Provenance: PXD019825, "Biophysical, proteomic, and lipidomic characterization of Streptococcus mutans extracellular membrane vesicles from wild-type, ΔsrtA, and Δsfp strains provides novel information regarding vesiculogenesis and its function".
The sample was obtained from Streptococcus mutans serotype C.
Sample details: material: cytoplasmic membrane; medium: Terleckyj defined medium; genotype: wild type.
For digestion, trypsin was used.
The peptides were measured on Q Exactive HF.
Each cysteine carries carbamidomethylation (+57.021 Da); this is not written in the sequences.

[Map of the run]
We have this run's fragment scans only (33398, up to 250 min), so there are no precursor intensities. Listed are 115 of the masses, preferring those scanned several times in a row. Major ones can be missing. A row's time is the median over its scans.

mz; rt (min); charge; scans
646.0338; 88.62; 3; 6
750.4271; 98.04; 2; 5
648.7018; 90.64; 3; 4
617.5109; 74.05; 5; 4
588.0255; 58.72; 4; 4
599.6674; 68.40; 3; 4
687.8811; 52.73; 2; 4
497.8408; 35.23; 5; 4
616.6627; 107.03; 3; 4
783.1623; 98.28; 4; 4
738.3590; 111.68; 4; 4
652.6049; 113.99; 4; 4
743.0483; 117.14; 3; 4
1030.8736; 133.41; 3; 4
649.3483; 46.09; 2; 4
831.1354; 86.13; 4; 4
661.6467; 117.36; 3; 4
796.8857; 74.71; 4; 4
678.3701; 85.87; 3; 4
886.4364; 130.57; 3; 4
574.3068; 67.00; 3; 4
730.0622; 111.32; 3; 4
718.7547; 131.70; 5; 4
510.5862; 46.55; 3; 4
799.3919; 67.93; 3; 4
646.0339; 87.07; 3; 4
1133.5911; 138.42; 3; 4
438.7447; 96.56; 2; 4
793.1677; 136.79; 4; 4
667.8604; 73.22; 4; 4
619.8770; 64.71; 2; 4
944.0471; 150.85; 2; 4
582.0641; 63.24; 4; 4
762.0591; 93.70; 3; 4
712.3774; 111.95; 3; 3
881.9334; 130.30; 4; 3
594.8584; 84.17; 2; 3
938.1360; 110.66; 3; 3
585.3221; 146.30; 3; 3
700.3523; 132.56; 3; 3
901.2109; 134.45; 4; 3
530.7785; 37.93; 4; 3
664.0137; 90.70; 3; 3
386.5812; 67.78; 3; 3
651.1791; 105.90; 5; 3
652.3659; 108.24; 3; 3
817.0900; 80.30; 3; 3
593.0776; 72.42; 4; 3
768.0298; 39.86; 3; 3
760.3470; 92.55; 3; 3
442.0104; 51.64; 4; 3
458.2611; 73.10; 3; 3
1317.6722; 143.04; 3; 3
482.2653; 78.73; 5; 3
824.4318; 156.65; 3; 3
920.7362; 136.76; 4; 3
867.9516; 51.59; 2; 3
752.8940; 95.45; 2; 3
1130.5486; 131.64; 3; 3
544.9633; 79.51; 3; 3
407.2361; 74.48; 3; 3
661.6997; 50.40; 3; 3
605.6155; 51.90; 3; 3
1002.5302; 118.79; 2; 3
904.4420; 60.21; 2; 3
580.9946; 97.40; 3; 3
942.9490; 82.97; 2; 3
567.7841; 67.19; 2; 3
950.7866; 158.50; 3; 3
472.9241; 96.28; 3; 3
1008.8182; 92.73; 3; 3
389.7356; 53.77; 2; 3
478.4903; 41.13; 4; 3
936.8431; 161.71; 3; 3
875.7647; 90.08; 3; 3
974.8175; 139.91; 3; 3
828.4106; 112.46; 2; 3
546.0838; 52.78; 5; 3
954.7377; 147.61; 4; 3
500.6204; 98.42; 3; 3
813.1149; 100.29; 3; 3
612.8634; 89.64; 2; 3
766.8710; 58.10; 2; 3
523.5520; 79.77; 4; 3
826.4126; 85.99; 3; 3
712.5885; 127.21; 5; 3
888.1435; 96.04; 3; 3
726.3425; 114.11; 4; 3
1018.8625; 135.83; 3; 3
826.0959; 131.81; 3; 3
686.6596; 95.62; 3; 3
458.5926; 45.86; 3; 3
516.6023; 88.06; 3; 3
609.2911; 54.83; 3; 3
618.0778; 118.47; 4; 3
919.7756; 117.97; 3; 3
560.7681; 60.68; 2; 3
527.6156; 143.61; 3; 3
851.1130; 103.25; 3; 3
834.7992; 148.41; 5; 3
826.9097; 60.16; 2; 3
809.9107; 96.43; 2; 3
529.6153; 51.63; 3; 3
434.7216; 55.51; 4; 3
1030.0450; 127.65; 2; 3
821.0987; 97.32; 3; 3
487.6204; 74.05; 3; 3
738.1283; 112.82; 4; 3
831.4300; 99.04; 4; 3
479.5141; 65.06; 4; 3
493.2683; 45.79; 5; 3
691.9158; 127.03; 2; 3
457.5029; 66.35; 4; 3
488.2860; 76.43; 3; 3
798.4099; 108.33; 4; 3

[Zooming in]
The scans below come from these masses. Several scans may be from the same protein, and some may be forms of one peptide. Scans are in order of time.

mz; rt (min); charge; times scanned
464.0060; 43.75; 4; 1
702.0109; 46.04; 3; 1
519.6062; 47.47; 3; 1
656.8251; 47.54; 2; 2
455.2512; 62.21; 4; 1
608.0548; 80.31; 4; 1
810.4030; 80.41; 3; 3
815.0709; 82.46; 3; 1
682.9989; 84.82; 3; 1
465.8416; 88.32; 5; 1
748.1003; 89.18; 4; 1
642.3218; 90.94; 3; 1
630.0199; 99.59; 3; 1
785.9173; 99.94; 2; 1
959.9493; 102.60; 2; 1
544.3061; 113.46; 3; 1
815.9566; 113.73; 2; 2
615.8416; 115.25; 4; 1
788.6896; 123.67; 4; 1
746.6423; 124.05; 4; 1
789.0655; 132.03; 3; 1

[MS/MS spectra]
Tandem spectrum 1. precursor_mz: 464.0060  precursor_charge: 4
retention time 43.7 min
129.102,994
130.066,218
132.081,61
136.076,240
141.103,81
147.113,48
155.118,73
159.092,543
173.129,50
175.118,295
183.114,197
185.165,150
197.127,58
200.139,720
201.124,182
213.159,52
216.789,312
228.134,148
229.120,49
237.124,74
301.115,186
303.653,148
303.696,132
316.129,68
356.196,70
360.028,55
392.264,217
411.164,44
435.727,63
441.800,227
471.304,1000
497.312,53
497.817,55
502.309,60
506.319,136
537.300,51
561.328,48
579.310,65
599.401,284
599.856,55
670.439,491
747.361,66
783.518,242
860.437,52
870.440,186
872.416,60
Fragment matches: y1 +R at 175.118; y4 +PAK at 471.304; y5 +K at 599.401; y6 +A at 670.439; y7 +L at 783.518; y7^2+ at 392.264; y8^2+ +V at 441.800; y9^2+ +E at 506.319; b2 +NI at 228.134; b3 +Q at 356.196; y9-H2O^2+ at 497.312; a2 at 200.139; int VL-CO at 185.165; int EV-CO at 201.124; int VL at 213.159; int EV at 229.120; int QGD at 301.115; int WE at 316.129; immonium W at 159.092; y9-H2O^2+ isotope at 497.817
Hits: {"NIQGDQWEVLAKPAKR": "99%"}
From: S-adenosylmethionine:tRNA ribosyltransferase-isomerase (queA, Q8DV72)

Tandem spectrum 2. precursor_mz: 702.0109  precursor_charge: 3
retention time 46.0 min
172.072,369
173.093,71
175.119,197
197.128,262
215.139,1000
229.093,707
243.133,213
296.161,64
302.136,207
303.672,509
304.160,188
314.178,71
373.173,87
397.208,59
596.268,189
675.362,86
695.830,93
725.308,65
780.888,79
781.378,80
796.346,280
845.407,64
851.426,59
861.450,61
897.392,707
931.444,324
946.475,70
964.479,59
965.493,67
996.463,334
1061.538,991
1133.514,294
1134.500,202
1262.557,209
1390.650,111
Fragment matches: y1 +R at 175.119; y2 +E at 304.160; y4 +YE at 596.268; y5 +E at 725.308; y6 +A at 796.346; y7 +T at 897.392; y8 +V at 996.463; y9 +H at 1133.514; y10 +E at 1262.557; y11 +K at 1390.650; y11^2+ at 695.830; y13^2+ +AV at 780.888; y14^2+ +E at 845.407; y16^2+ +AT at 931.444; b2 +EI at 243.133; b3-H2O at 296.161; b4-H2O at 397.208; a2 at 215.139; int AT at 173.093; int ATE at 302.136; int ATEA at 373.173
Hits: {"EIATEAVKEHVTAEYEER": "99%"}
From: Polyribonucleotide nucleotidyltransferase (pnp, Q8DWB2)

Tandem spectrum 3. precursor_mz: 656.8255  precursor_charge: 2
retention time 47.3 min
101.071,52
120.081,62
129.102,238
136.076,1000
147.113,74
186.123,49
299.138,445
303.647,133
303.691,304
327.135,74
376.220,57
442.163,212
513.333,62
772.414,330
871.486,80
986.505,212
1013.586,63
Fragment matches: y1 +K at 147.113; y5 at 513.333; y8 +DGS at 772.414; y9 +V at 871.486; y10 +D at 986.505; b2 +YY at 327.135; b3 +D at 442.163; y1-H2O at 129.102; a2 at 299.138; immonium Y at 136.076
Hits: {"YYDVDGSPVAVK": "90%"}
From: Multiple sugar-binding protein (msmE, Q00749)

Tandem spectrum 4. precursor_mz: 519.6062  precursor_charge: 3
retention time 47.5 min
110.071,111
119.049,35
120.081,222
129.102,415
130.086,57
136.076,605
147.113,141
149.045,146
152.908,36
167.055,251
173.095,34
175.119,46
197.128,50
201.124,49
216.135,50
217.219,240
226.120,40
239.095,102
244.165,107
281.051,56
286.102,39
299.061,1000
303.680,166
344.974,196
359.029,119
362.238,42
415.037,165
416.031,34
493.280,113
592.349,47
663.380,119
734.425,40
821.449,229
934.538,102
Fragment matches: y1 +K at 147.113; y3 +SK at 362.238; y4 +M at 493.280; y5 +V at 592.349; y6 +A at 663.380; y7 +A at 734.425; y8 +S at 821.449; y9 +L at 934.538; y1-H2O at 129.102; y1-NH3 at 130.086; immonium Y at 136.076
Hits: {"YGDSTVLSAAVMSKK": "99%"}
From: Polyribonucleotide nucleotidyltransferase (pnp, Q8DWB2)

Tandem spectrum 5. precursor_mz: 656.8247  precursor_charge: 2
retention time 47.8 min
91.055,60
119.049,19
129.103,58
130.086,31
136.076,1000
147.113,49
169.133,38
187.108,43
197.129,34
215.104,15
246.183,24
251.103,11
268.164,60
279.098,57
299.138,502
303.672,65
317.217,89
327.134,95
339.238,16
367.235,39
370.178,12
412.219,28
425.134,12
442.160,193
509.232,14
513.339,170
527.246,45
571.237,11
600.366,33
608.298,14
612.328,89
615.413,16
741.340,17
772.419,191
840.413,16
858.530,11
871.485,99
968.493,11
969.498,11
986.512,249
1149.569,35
The same precursor as scan 3. Recurring here: scan 3's b2, b3, y1, y5, y8, y9 and y10.
Fragment matches: y1 +K at 147.113; y2 +V at 246.183; y3 +A at 317.217; y5 +PV at 513.339; y6 +S at 600.366; y8 +DG at 772.419; y9 +V at 871.485; y10 +D at 986.512; y11 +Y at 1149.569; b2 +YY at 327.134; b3 +D at 442.160; y1-H2O at 129.103; y1-NH3 at 130.086; y10-H2O at 968.493; y10-NH3 at 969.498; a2 at 299.138; int PV-CO at 169.133; int DV-CO at 187.108; int PV at 197.129; int DV at 215.104; int YD-CO at 251.103; int PVA at 268.164; int YD at 279.098; int PVAV at 367.235; immonium Y at 136.076
Hits: {"YYDVDGSPVAVK": "99%"}
From: Multiple sugar-binding protein (msmE, Q00749)

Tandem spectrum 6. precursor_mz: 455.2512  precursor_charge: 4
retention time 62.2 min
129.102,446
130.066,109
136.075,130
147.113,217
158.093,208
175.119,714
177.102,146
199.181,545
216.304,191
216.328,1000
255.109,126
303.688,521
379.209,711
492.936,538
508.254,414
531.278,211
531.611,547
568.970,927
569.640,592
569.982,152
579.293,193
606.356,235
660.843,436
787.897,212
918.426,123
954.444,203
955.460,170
Fragment matches: y1 +R at 175.119; y3 +GF at 379.209; y4 +E at 508.254; y5 +A at 579.293; y8 +PMF at 954.444; y11^2+ +PIR at 660.843; y12^3+ +R at 492.936; y13^3+ +D at 531.278; y14^3+ +I at 568.970; y1-NH3 at 158.093; y13-NH3^2+ at 787.897; a2 at 199.181
Hits: {"LIDRPIRPMFAEGFR": "99%"}
From: Polyribonucleotide nucleotidyltransferase (pnp, Q8DWB2)

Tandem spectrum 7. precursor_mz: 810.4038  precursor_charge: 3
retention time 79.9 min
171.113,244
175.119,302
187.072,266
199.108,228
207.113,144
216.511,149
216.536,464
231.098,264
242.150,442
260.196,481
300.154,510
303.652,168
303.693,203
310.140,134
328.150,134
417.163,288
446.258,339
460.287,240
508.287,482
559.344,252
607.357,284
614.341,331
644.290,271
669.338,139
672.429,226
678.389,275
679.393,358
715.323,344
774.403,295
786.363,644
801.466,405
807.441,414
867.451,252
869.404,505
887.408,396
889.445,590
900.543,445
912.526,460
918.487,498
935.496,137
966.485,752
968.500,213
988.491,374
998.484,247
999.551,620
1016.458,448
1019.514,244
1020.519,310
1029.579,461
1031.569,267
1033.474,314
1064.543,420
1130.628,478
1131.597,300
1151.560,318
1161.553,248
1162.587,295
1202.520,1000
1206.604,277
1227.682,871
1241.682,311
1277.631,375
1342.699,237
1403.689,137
Fragment matches: y2 +IK at 260.196; y4 +AD at 446.258; y5 +L at 559.344; y6 +L at 672.429; y7 +E at 801.466; y8 +V at 900.543; y9 +E at 1029.579; y10 +T at 1130.628; y11 +P at 1227.682; y11^2+ at 614.341; y12 +D at 1342.699; b5 at 644.290; b6 +A at 715.323; b7 +A at 786.363; b8 +T at 887.408; b9 +E at 1016.458; b11 +AD at 1202.520; b8-H2O at 869.404; int LAD at 300.154; int PTE-H2O at 310.140; int PTE at 328.150; int TEAD at 417.163
Hits: {"KQEEEAATEADPTEVELLADIK": "99%"}
From: Large-conductance mechanosensitive channel (mscL, A0AAX1K4D4)

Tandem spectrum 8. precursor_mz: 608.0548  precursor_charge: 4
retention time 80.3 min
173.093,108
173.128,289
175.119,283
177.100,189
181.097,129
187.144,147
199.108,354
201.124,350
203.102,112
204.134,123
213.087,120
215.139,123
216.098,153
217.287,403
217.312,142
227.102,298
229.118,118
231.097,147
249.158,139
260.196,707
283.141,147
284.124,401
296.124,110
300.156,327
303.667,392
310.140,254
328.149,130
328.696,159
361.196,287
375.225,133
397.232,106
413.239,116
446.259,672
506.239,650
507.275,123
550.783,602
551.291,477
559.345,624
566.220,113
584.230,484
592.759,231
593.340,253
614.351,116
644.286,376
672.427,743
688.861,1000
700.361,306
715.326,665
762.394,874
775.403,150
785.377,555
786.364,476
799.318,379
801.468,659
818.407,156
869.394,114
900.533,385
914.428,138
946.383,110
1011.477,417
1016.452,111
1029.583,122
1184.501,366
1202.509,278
The same neutral mass as scan 7, in a different charge state and at about the same time. The peaks in common include scan 7's y2, y4, y5, y6, y7, y8, y9 and y11^2+.
Fragment matches: y2 +IK at 260.196; y3 +D at 375.225; y4 +A at 446.259; y5 +L at 559.345; y6 +L at 672.427; y7 +E at 801.468; y8 +V at 900.533; y9 +E at 1029.583; y11^2+ +PT at 614.351; b5 at 644.286; b6 +A at 715.326; b7 +A at 786.364; b9 +TE at 1016.452; b11 +AD at 1202.509; b8-H2O at 869.394; b11-H2O at 1184.501; b11-H2O^2+ at 592.759; int ADP at 284.124; int LAD at 300.156; int PTE-H2O at 310.140; int PTE at 328.149; int LLAD at 413.239
Hits: {"KQEEEAATEADPTEVELLADIK": "99%"}
From: Large-conductance mechanosensitive channel (mscL, A0AAX1K4D4)

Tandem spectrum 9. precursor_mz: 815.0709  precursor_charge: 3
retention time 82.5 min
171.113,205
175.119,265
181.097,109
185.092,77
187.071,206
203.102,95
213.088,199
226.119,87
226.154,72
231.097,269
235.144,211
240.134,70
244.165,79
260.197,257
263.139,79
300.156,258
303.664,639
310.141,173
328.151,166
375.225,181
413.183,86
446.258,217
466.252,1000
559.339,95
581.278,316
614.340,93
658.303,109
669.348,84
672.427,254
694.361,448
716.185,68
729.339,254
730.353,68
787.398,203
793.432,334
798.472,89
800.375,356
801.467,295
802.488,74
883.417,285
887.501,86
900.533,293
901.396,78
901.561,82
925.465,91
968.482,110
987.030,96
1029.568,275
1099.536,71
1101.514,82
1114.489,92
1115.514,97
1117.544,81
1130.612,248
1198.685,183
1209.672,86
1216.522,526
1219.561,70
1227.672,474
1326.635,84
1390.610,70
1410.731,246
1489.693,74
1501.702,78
Fragment matches: y2 +IK at 260.197; y3 +D at 375.225; y4 +A at 446.258; y5 +L at 559.339; y6 +L at 672.427; y7 +E at 801.467; y8 +V at 900.533; y9 +E at 1029.568; y10 +T at 1130.612; y11 +P at 1227.672; y11^2+ at 614.340; b5 at 658.303; b6 +A at 729.339; b7 +A at 800.375; b10 +TEA at 1101.514; b11 +D at 1216.522; y11-H2O at 1209.672; b2-NH3 at 240.134; b8-H2O at 883.417; int PTE at 328.151
Hits: {"KQE[+14.0157]EEAATEADPTEVELLADIK": "30%", "KQEE[+14.0157]EAATEADPTEVELLADIK": "30%", "KQEEE[+14.0157]AATEADPTEVELLADIK": "30%"}
From: Large-conductance mechanosensitive channel (mscL, A0AAX1K4D4)

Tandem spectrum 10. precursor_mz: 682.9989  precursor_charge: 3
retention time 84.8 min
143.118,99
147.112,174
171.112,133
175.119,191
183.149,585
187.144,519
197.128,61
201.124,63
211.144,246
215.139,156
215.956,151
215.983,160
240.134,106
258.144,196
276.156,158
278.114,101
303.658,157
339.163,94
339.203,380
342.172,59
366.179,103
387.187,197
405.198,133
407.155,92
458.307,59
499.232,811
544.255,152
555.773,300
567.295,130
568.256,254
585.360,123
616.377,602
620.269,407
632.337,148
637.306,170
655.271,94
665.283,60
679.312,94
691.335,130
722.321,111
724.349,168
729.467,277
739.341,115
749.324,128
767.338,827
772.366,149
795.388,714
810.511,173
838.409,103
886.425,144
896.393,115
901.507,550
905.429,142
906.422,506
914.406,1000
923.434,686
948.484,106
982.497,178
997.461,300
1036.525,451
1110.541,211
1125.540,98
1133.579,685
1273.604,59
Fragment matches: y1 +K at 147.112; y2 +E at 276.156; y3 +E at 405.198; y4 +Y at 568.256; y6 +IN at 795.388; y7 +Q at 923.434; y8 +L at 1036.525; y9 +P at 1133.579; y9^2+ at 567.295; b6 at 620.269; b7 +F at 767.338; b8 +F at 914.406; b15^2+ at 886.425; y2-H2O at 258.144; y3-H2O at 387.187; y5-NH3 at 665.283; y7-H2O at 905.429; y7-NH3 at 906.422; b7-H2O at 749.324; b8-H2O at 896.393; a7 at 739.341; int PL-CO at 183.149; int PL at 211.144; int NY at 278.114; int PLQ at 339.203; int NYE at 407.155
Hits: {"KMSTGDFFPLQINYEEK": "99%"}
From: Polyribonucleotide nucleotidyltransferase (pnp, Q8DWB2)

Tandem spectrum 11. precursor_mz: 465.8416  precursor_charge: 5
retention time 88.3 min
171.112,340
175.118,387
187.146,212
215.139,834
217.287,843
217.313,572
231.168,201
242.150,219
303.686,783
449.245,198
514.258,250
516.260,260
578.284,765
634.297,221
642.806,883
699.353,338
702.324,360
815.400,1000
Fragment matches: y1 +R at 175.118; y8^2+ at 514.258; y9^2+ +Q at 578.284; y10^2+ +E at 642.806; y11^2+ +L at 699.353; b4 at 516.260; b7 +VAE at 815.400; y10-NH3^2+ at 634.297; int VA at 171.112
Hits: {"IMRDVAEILEQMEHAEVRR": "90%"}
From: Polyribonucleotide nucleotidyltransferase (pnp, Q8DWB2)

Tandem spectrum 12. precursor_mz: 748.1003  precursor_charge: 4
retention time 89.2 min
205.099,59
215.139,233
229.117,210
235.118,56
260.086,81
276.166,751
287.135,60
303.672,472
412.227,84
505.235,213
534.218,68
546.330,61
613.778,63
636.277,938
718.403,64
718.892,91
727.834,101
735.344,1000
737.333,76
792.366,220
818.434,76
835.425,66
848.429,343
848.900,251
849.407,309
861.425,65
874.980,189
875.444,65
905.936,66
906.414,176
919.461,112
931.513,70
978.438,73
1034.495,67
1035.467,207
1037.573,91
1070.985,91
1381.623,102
Fragment matches: y2 +TR at 276.166; y4 +ND at 505.235; y5 +M at 636.277; y6 +V at 735.344; y7 +L at 848.429; y8 +A at 919.461; y9 +D at 1034.495; b10^2+ at 613.778; b12^2+ +ID at 727.834; b13^2+ +E at 792.366; b14^2+ +L at 848.900; b15^2+ +N at 905.936; b18^2+ +SGD at 1035.467; b19^2+ +A at 1070.985; a2 at 205.099; int ID at 229.117; int SGD at 260.086; b14^2+ isotope at 849.407
Hits: {"TMKDTHFDHIIDELNSGDALVMNDTR picked at isotope +1": "85%", "another sequence or form": "15%"}
From: S-adenosylmethionine:tRNA ribosyltransferase-isomerase (queA, Q8DV72)

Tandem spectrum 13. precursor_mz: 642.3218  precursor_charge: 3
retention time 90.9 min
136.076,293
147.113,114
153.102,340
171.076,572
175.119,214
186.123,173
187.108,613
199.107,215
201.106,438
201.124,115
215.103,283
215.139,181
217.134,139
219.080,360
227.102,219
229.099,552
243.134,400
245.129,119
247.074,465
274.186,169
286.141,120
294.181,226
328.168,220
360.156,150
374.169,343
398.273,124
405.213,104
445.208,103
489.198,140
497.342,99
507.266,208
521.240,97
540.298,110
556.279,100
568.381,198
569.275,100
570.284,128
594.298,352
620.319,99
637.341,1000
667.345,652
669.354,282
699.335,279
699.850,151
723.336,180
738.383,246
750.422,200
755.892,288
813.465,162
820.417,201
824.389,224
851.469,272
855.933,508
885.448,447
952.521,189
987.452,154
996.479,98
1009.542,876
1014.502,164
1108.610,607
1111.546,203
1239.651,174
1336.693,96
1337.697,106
Fragment matches: y1 +R at 175.119; y12^2+ at 755.892; y13^2+ +E at 820.417; y14^2+ +A at 855.933; b2 +DV at 215.103; b3 +A at 286.141; a2 at 187.108
Hits: {"DVAEILEQMEHAEVRR": "90%"}
From: Polyribonucleotide nucleotidyltransferase (pnp, Q8DWB2)
Likely also present: GKIVVAMNPEFAPFEFK/3 at m/z 642.01, with y1 at 147.113; b2 at 186.123; y2 at 294.181; b4 at 398.273; b5 at 497.342; b6 at 568.381; y5 at 667.345; y6 at 738.383; b8 at 813.465; y7 at 885.448; y9 at 1111.546

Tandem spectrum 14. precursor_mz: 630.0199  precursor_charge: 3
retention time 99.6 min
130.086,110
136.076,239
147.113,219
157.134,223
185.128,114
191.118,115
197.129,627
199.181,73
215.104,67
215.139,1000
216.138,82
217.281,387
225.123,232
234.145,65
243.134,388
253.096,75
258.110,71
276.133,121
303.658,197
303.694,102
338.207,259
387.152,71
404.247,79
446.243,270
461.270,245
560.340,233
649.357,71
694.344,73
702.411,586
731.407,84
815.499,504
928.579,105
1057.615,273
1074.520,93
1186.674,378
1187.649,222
Fragment matches: y1 +K at 147.113; y3 +KE at 404.247; y4 +G at 461.270; y5 +V at 560.340; y7 +AA at 702.411; y8 +I at 815.499; y9 +I at 928.579; y10 +E at 1057.615; y11 +E at 1186.674; y13^2+ +FQ at 731.407; b2 +EL at 243.134; y1-NH3 at 130.086; y12-NH3^2+ at 649.357; b2-H2O at 225.123; b3-H2O at 338.207; a2 at 215.139; int IA-CO at 157.134; int IA at 185.128; int QE at 258.110; int FQ at 276.133; int QEE at 387.152
Hits: {"ELIAFQEEIIAAVGKEK": "99%"}
From: Polyribonucleotide nucleotidyltransferase (pnp, Q8DWB2)

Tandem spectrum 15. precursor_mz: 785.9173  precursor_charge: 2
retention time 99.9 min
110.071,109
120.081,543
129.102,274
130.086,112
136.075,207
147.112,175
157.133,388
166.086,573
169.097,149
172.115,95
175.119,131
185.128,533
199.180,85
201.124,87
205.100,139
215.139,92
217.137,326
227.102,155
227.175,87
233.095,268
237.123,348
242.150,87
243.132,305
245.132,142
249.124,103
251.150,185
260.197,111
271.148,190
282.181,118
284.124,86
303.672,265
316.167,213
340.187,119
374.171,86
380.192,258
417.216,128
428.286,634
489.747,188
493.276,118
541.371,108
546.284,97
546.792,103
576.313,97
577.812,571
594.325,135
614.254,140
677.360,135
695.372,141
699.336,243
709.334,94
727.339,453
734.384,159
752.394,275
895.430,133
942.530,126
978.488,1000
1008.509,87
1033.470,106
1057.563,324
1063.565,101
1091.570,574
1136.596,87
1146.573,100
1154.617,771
Fragment matches: y1 +K at 147.112; y2 +I at 260.197; y4 +PA at 428.286; y5 +L at 541.371; y9 at 942.530; y10 +N[+0.9840] at 1057.563; y11 +P at 1154.617; y11^2+ at 577.812; b2 +AL at 185.128; b3 +M at 316.167; b4 +T at 417.216; y1-H2O at 129.102; y1-NH3 at 130.086; a2 at 157.133; int ALP at 282.181; int PN[+0.9840]GSWA at 614.254
Hits: {"ALMTPN[+0.9840]GSWALPAIK": "99%"}
From: Multiple sugar-binding protein (msmE, Q00749)

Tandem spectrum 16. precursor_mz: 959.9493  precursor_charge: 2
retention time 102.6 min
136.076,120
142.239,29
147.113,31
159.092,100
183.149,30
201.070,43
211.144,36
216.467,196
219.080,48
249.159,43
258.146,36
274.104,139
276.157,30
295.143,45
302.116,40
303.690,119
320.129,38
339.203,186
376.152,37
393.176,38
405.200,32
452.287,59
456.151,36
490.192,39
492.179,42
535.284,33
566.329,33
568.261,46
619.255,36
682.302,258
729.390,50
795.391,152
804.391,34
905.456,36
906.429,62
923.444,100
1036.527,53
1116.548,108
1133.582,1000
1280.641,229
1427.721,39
Relative to scan 10, this peptide measures about 128.09 Da lighter. The peaks in common include scan 10's y1, y2, y3, y4, y6, y7, y8 and y9. Moved by the same mass: that scan's b6 to 492.179 (b5 here).
Fragment matches: y1 +K at 147.113; y2 +E at 276.157; y3 +E at 405.200; y4 +Y at 568.261; y5 +N at 682.302; y6 +I at 795.391; y7 +Q at 923.444; y8 +L at 1036.527; y9 +P at 1133.582; y10 +F at 1280.641; y11 +F at 1427.721; b2 +MS at 219.080; b3 +T at 320.129; b5 +GD at 492.179; y2-H2O at 258.146; y7-NH3 at 906.429; y9-NH3 at 1116.548; b2-H2O at 201.070; b3-H2O at 302.116; int PL-CO at 183.149; int PL at 211.144; int TGD at 274.104; int FF at 295.143; int PLQ at 339.203; int PLQI at 452.287; int PLQIN at 566.329; int PLQINY at 729.390; immonium Y at 136.076
Hits: {"MSTGDFFPLQINYEEK": "99%"}
From: Polyribonucleotide nucleotidyltransferase (pnp, Q8DWB2)

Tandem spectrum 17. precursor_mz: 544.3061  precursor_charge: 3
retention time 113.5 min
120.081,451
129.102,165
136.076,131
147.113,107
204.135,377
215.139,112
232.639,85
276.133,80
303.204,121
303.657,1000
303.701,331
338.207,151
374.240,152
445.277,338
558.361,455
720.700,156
Relative to scan 14, this peptide measures about 257.14 Da lighter. Recurring here: scan 14's y1. Shifted by that mass: scan 14's y4 to 204.135 (y2 here), y5 to 303.204 (y3 here), y7 to 445.277 (y5 here), y8 to 558.361 (y6 here).
Fragment matches: y1 +K at 147.113; y2 +G at 204.135; y3 +V at 303.204; y4 +A at 374.240; y5 +A at 445.277; y6 +I at 558.361; y1-H2O at 129.102; b3-H2O at 338.207; a2 at 215.139; int FQ at 276.133; immonium F at 120.081
Hits: {"ELIAFQEEIIAAVGK": "90%"}
From: Polyribonucleotide nucleotidyltransferase (pnp, Q8DWB2)

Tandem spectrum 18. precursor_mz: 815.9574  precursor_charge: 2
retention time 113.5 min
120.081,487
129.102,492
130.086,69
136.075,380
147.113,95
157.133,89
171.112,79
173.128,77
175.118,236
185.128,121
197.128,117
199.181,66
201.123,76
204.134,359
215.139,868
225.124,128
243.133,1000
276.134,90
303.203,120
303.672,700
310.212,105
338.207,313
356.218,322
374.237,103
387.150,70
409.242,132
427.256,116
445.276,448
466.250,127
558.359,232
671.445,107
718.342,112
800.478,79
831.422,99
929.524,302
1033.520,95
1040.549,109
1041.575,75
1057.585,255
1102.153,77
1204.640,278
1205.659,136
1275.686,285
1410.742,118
Same neutral mass as scan 17, in a different charge state and at about the same time. Shared peaks include that scan's y1, y2, y3, y4, y5 and y6.
Fragment matches: y1 +K at 147.113; y2 +G at 204.134; y3 +V at 303.203; y4 +A at 374.237; y5 +A at 445.276; y6 +I at 558.359; y7 +I at 671.445; y8 +E at 800.478; y9 +E at 929.524; y10 +Q at 1057.585; y11 +F at 1204.640; y12 +A at 1275.686; b2 +EL at 243.133; b3 +I at 356.218; b4 +A at 427.256; b7 +FQE at 831.422; y1-H2O at 129.102; y1-NH3 at 130.086; y10-NH3 at 1040.549; b2-H2O at 225.124; b3-H2O at 338.207; b4-H2O at 409.242; b13-NH3 at 1410.742; a2 at 215.139; int IA-CO at 157.133; int AV at 171.112; int IA at 185.128; int FQ at 276.134; int QEE at 387.150; immonium F at 120.081
Hits: {"ELIAFQEEIIAAVGK": "99%"}
From: Polyribonucleotide nucleotidyltransferase (pnp, Q8DWB2)

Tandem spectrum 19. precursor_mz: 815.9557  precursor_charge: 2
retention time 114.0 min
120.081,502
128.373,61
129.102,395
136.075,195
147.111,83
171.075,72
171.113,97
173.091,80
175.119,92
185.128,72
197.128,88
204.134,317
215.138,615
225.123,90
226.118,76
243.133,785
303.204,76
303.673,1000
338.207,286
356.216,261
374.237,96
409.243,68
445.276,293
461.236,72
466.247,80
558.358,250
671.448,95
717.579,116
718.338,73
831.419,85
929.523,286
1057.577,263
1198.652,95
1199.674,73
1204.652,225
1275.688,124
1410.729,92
Same neutral mass as scan 17, at another charge. The peaks in common include that scan's y1, y2, y3, y4, y5 and y6.
Fragment matches: y1 +K at 147.111; y2 +G at 204.134; y3 +V at 303.204; y4 +A at 374.237; y5 +A at 445.276; y6 +I at 558.358; y7 +I at 671.448; y9 +EE at 929.523; y10 +Q at 1057.577; y11 +F at 1204.652; y12 +A at 1275.688; b2 +EL at 243.133; b3 +I at 356.216; b7 at 831.419; y1-H2O at 129.102; b2-H2O at 225.123; b3-H2O at 338.207; b4-H2O at 409.243; b13-NH3 at 1410.729; a2 at 215.138; int AV at 171.113; int IA at 185.128; immonium F at 120.081
Hits: {"ELIAFQEEIIAAVGK": "99%"}
From: Polyribonucleotide nucleotidyltransferase (pnp, Q8DWB2)

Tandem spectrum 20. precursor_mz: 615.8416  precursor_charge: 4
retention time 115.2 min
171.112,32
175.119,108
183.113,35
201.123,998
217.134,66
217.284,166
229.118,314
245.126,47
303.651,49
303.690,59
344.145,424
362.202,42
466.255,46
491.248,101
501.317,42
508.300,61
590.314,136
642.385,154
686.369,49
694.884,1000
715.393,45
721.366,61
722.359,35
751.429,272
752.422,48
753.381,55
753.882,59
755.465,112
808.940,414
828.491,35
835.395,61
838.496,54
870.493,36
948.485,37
Fragment matches: y4 at 362.202; y5 +E at 491.248; y6 +V at 590.314; y7 +M at 721.366; y8 +N at 835.395; y9 +I at 948.485; y15^2+ at 753.381; b6 at 642.385; b7 +L at 755.465; b17^2+ at 870.493; y2-NH3 at 201.123; b2-NH3 at 183.113; b8-H2O at 838.496; y15^2+ isotope at 753.882
Hits: {"KASLLELTVAGTKEAINMVESGAK": "90%"}
From: Polyribonucleotide nucleotidyltransferase (pnp, Q8DWB2)

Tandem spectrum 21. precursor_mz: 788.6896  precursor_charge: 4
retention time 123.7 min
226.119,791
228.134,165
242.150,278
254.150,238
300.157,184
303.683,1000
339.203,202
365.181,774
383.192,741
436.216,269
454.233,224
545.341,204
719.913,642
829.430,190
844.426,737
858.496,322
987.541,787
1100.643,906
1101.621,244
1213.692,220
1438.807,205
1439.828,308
Fragment matches: y5 at 545.341; y8 +EAL at 858.496; y9 +E at 987.541; y10 +L at 1100.643; y11 +I at 1213.692; y13 +PQ at 1438.807; y13^2+ at 719.913; b3 +EGI at 300.157; b8 at 844.426; b4-H2O at 383.192; b5-H2O at 454.233; int PQ at 226.119; int LQ at 242.150; int PQI at 339.203
Hits: {"EGITALQMDIKIEGITPQILEEALAQAKK": "90%"}
From: Polyribonucleotide nucleotidyltransferase (pnp, Q8DWB2)

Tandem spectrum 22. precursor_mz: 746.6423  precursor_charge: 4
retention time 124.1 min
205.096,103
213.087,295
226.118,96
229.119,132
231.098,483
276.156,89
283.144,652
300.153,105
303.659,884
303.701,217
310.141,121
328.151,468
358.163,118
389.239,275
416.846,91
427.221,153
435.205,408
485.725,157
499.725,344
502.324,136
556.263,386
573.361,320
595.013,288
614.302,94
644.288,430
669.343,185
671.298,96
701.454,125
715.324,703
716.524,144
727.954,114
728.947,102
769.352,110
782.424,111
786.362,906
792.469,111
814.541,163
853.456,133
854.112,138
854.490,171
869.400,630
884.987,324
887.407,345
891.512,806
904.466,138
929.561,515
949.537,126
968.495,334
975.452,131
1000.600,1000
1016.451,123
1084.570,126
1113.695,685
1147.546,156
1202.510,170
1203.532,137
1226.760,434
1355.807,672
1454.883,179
Against scan 8, the neutral mass is about 554.35 Da heavier. Shared peaks include that scan's b5, b6, b7, b9 and b11. Shifted by that mass: that scan's y2 to 814.541 (y7 here), y3 to 929.561 (y8 here), y4 to 1000.600 (y9 here), y5 to 1113.695 (y10 here), y6 to 1226.760 (y11 here).
Fragment matches: y2 +EK at 276.156; y3 +L at 389.239; y4 +L at 502.324; y5 +A at 573.361; y6 +K at 701.454; y7 +I at 814.541; y8 +D at 929.561; y9 +A at 1000.600; y10 +L at 1113.695; y11 +L at 1226.760; y12 +E at 1355.807; y13 +V at 1454.883; y13^2+ at 727.954; y14^2+ +E at 792.469; y16^2+ +PT at 891.512; b5 at 644.288; b6 +A at 715.324; b6^2+ at 358.163; b7 +A at 786.362; b8 +T at 887.407; b9 +E at 1016.451; b11 +AD at 1202.510; b8-H2O at 869.400; b8-H2O^2+ at 435.205; b9-H2O^2+ at 499.725; int DP at 213.087; int EV at 229.119; int TE at 231.098; int LAD at 300.153; int PTE-H2O at 310.141; int PTE at 328.151; int PTEV at 427.221; int PTEVE at 556.263; int PTEVEL at 669.343
Hits: {"KQEEEAATEADPTEVELLADIKALLEK": "99%"}
From: Large-conductance mechanosensitive channel (mscL, A0AAX1K4D4)

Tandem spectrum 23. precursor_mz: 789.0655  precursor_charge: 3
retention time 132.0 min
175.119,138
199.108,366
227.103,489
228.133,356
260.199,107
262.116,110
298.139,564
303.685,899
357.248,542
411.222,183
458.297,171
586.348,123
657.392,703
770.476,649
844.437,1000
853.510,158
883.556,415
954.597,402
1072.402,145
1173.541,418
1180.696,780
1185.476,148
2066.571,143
Fragment matches: y2 +LK at 260.199; y3 +P at 357.248; y4 +T at 458.297; y5 +Q at 586.348; y6 +A at 657.392; y7 +I at 770.476; y8 +L at 883.556; y9 +A at 954.597; y11 +PE at 1180.696; b9 at 1072.402; b10 +L at 1185.476; int TP at 199.108; int PE at 227.103; int NL at 228.133; int FN at 262.116; int PEA at 298.139; int LPEA at 411.222
Hits: {"MNTSDFDFNLPEALIAQTPLK": "99%"}
From: S-adenosylmethionine:tRNA ribosyltransferase-isomerase (queA, Q8DV72)

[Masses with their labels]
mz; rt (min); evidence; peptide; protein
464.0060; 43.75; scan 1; NIQGDQWEVLAKPAKR; queA
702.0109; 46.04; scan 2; EIATEAVKEHVTAEYEER; pnp
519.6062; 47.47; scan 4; YGDSTVLSAAVMSKK; pnp
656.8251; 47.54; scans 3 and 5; YYDVDGSPVAVK; msmE
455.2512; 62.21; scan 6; LIDRPIRPMFAEGFR; pnp
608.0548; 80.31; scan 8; KQEEEAATEADPTEVELLADIK; mscL
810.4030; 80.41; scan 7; KQEEEAATEADPTEVELLADIK; mscL
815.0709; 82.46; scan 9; KQE[+14.0157]EEAATEADPTEVELLADIK (site uncertain); mscL
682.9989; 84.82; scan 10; KMSTGDFFPLQINYEEK; pnp
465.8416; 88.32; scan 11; IMRDVAEILEQMEHAEVRR; pnp
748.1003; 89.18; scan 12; TMKDTHFDHIIDELNSGDALVMNDTR picked at isotope +1; queA
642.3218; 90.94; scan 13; DVAEILEQMEHAEVRR; pnp
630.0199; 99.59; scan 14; ELIAFQEEIIAAVGKEK; pnp
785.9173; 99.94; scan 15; ALMTPN[+0.9840]GSWALPAIK; msmE
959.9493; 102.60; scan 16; MSTGDFFPLQINYEEK; pnp
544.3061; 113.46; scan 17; ELIAFQEEIIAAVGK; pnp
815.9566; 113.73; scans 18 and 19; ELIAFQEEIIAAVGK; pnp
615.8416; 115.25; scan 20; KASLLELTVAGTKEAINMVESGAK; pnp
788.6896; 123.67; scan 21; EGITALQMDIKIEGITPQILEEALAQAKK; pnp
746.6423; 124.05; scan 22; KQEEEAATEADPTEVELLADIKALLEK; mscL
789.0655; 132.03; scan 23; MNTSDFDFNLPEALIAQTPLK; queA

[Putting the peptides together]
- Scans 1, 12 and 23: 3 peptides of S-adenosylmethionine:tRNA ribosyltransferase-isomerase (queA, Q8DV72). These scans cover residues 1-21, 37-62 and 86-101 of its 342 residues.
- Scans 2, 4, 6, 10, 11, 13, 14, 16, 17, 18, 19, 20 and 21: 11 peptides of Polyribonucleotide nucleotidyltransferase (pnp, Q8DWB2). These scans cover residues 34-64, 92-106, 169-192, 212-228, 265-282, 292-310 and 503-531 of its 730 residues.
- Scans 3, 5 and 15: 2 peptides of Multiple sugar-binding protein (msmE, Q00749). These scans cover residues 268-282 and 341-352 of its 420 residues.
- Scans 7, 8, 9 and 22: 2 peptides of Large-conductance mechanosensitive channel (mscL, A0AAX1K4D4). These scans cover residues 99-125 of its 127 residues.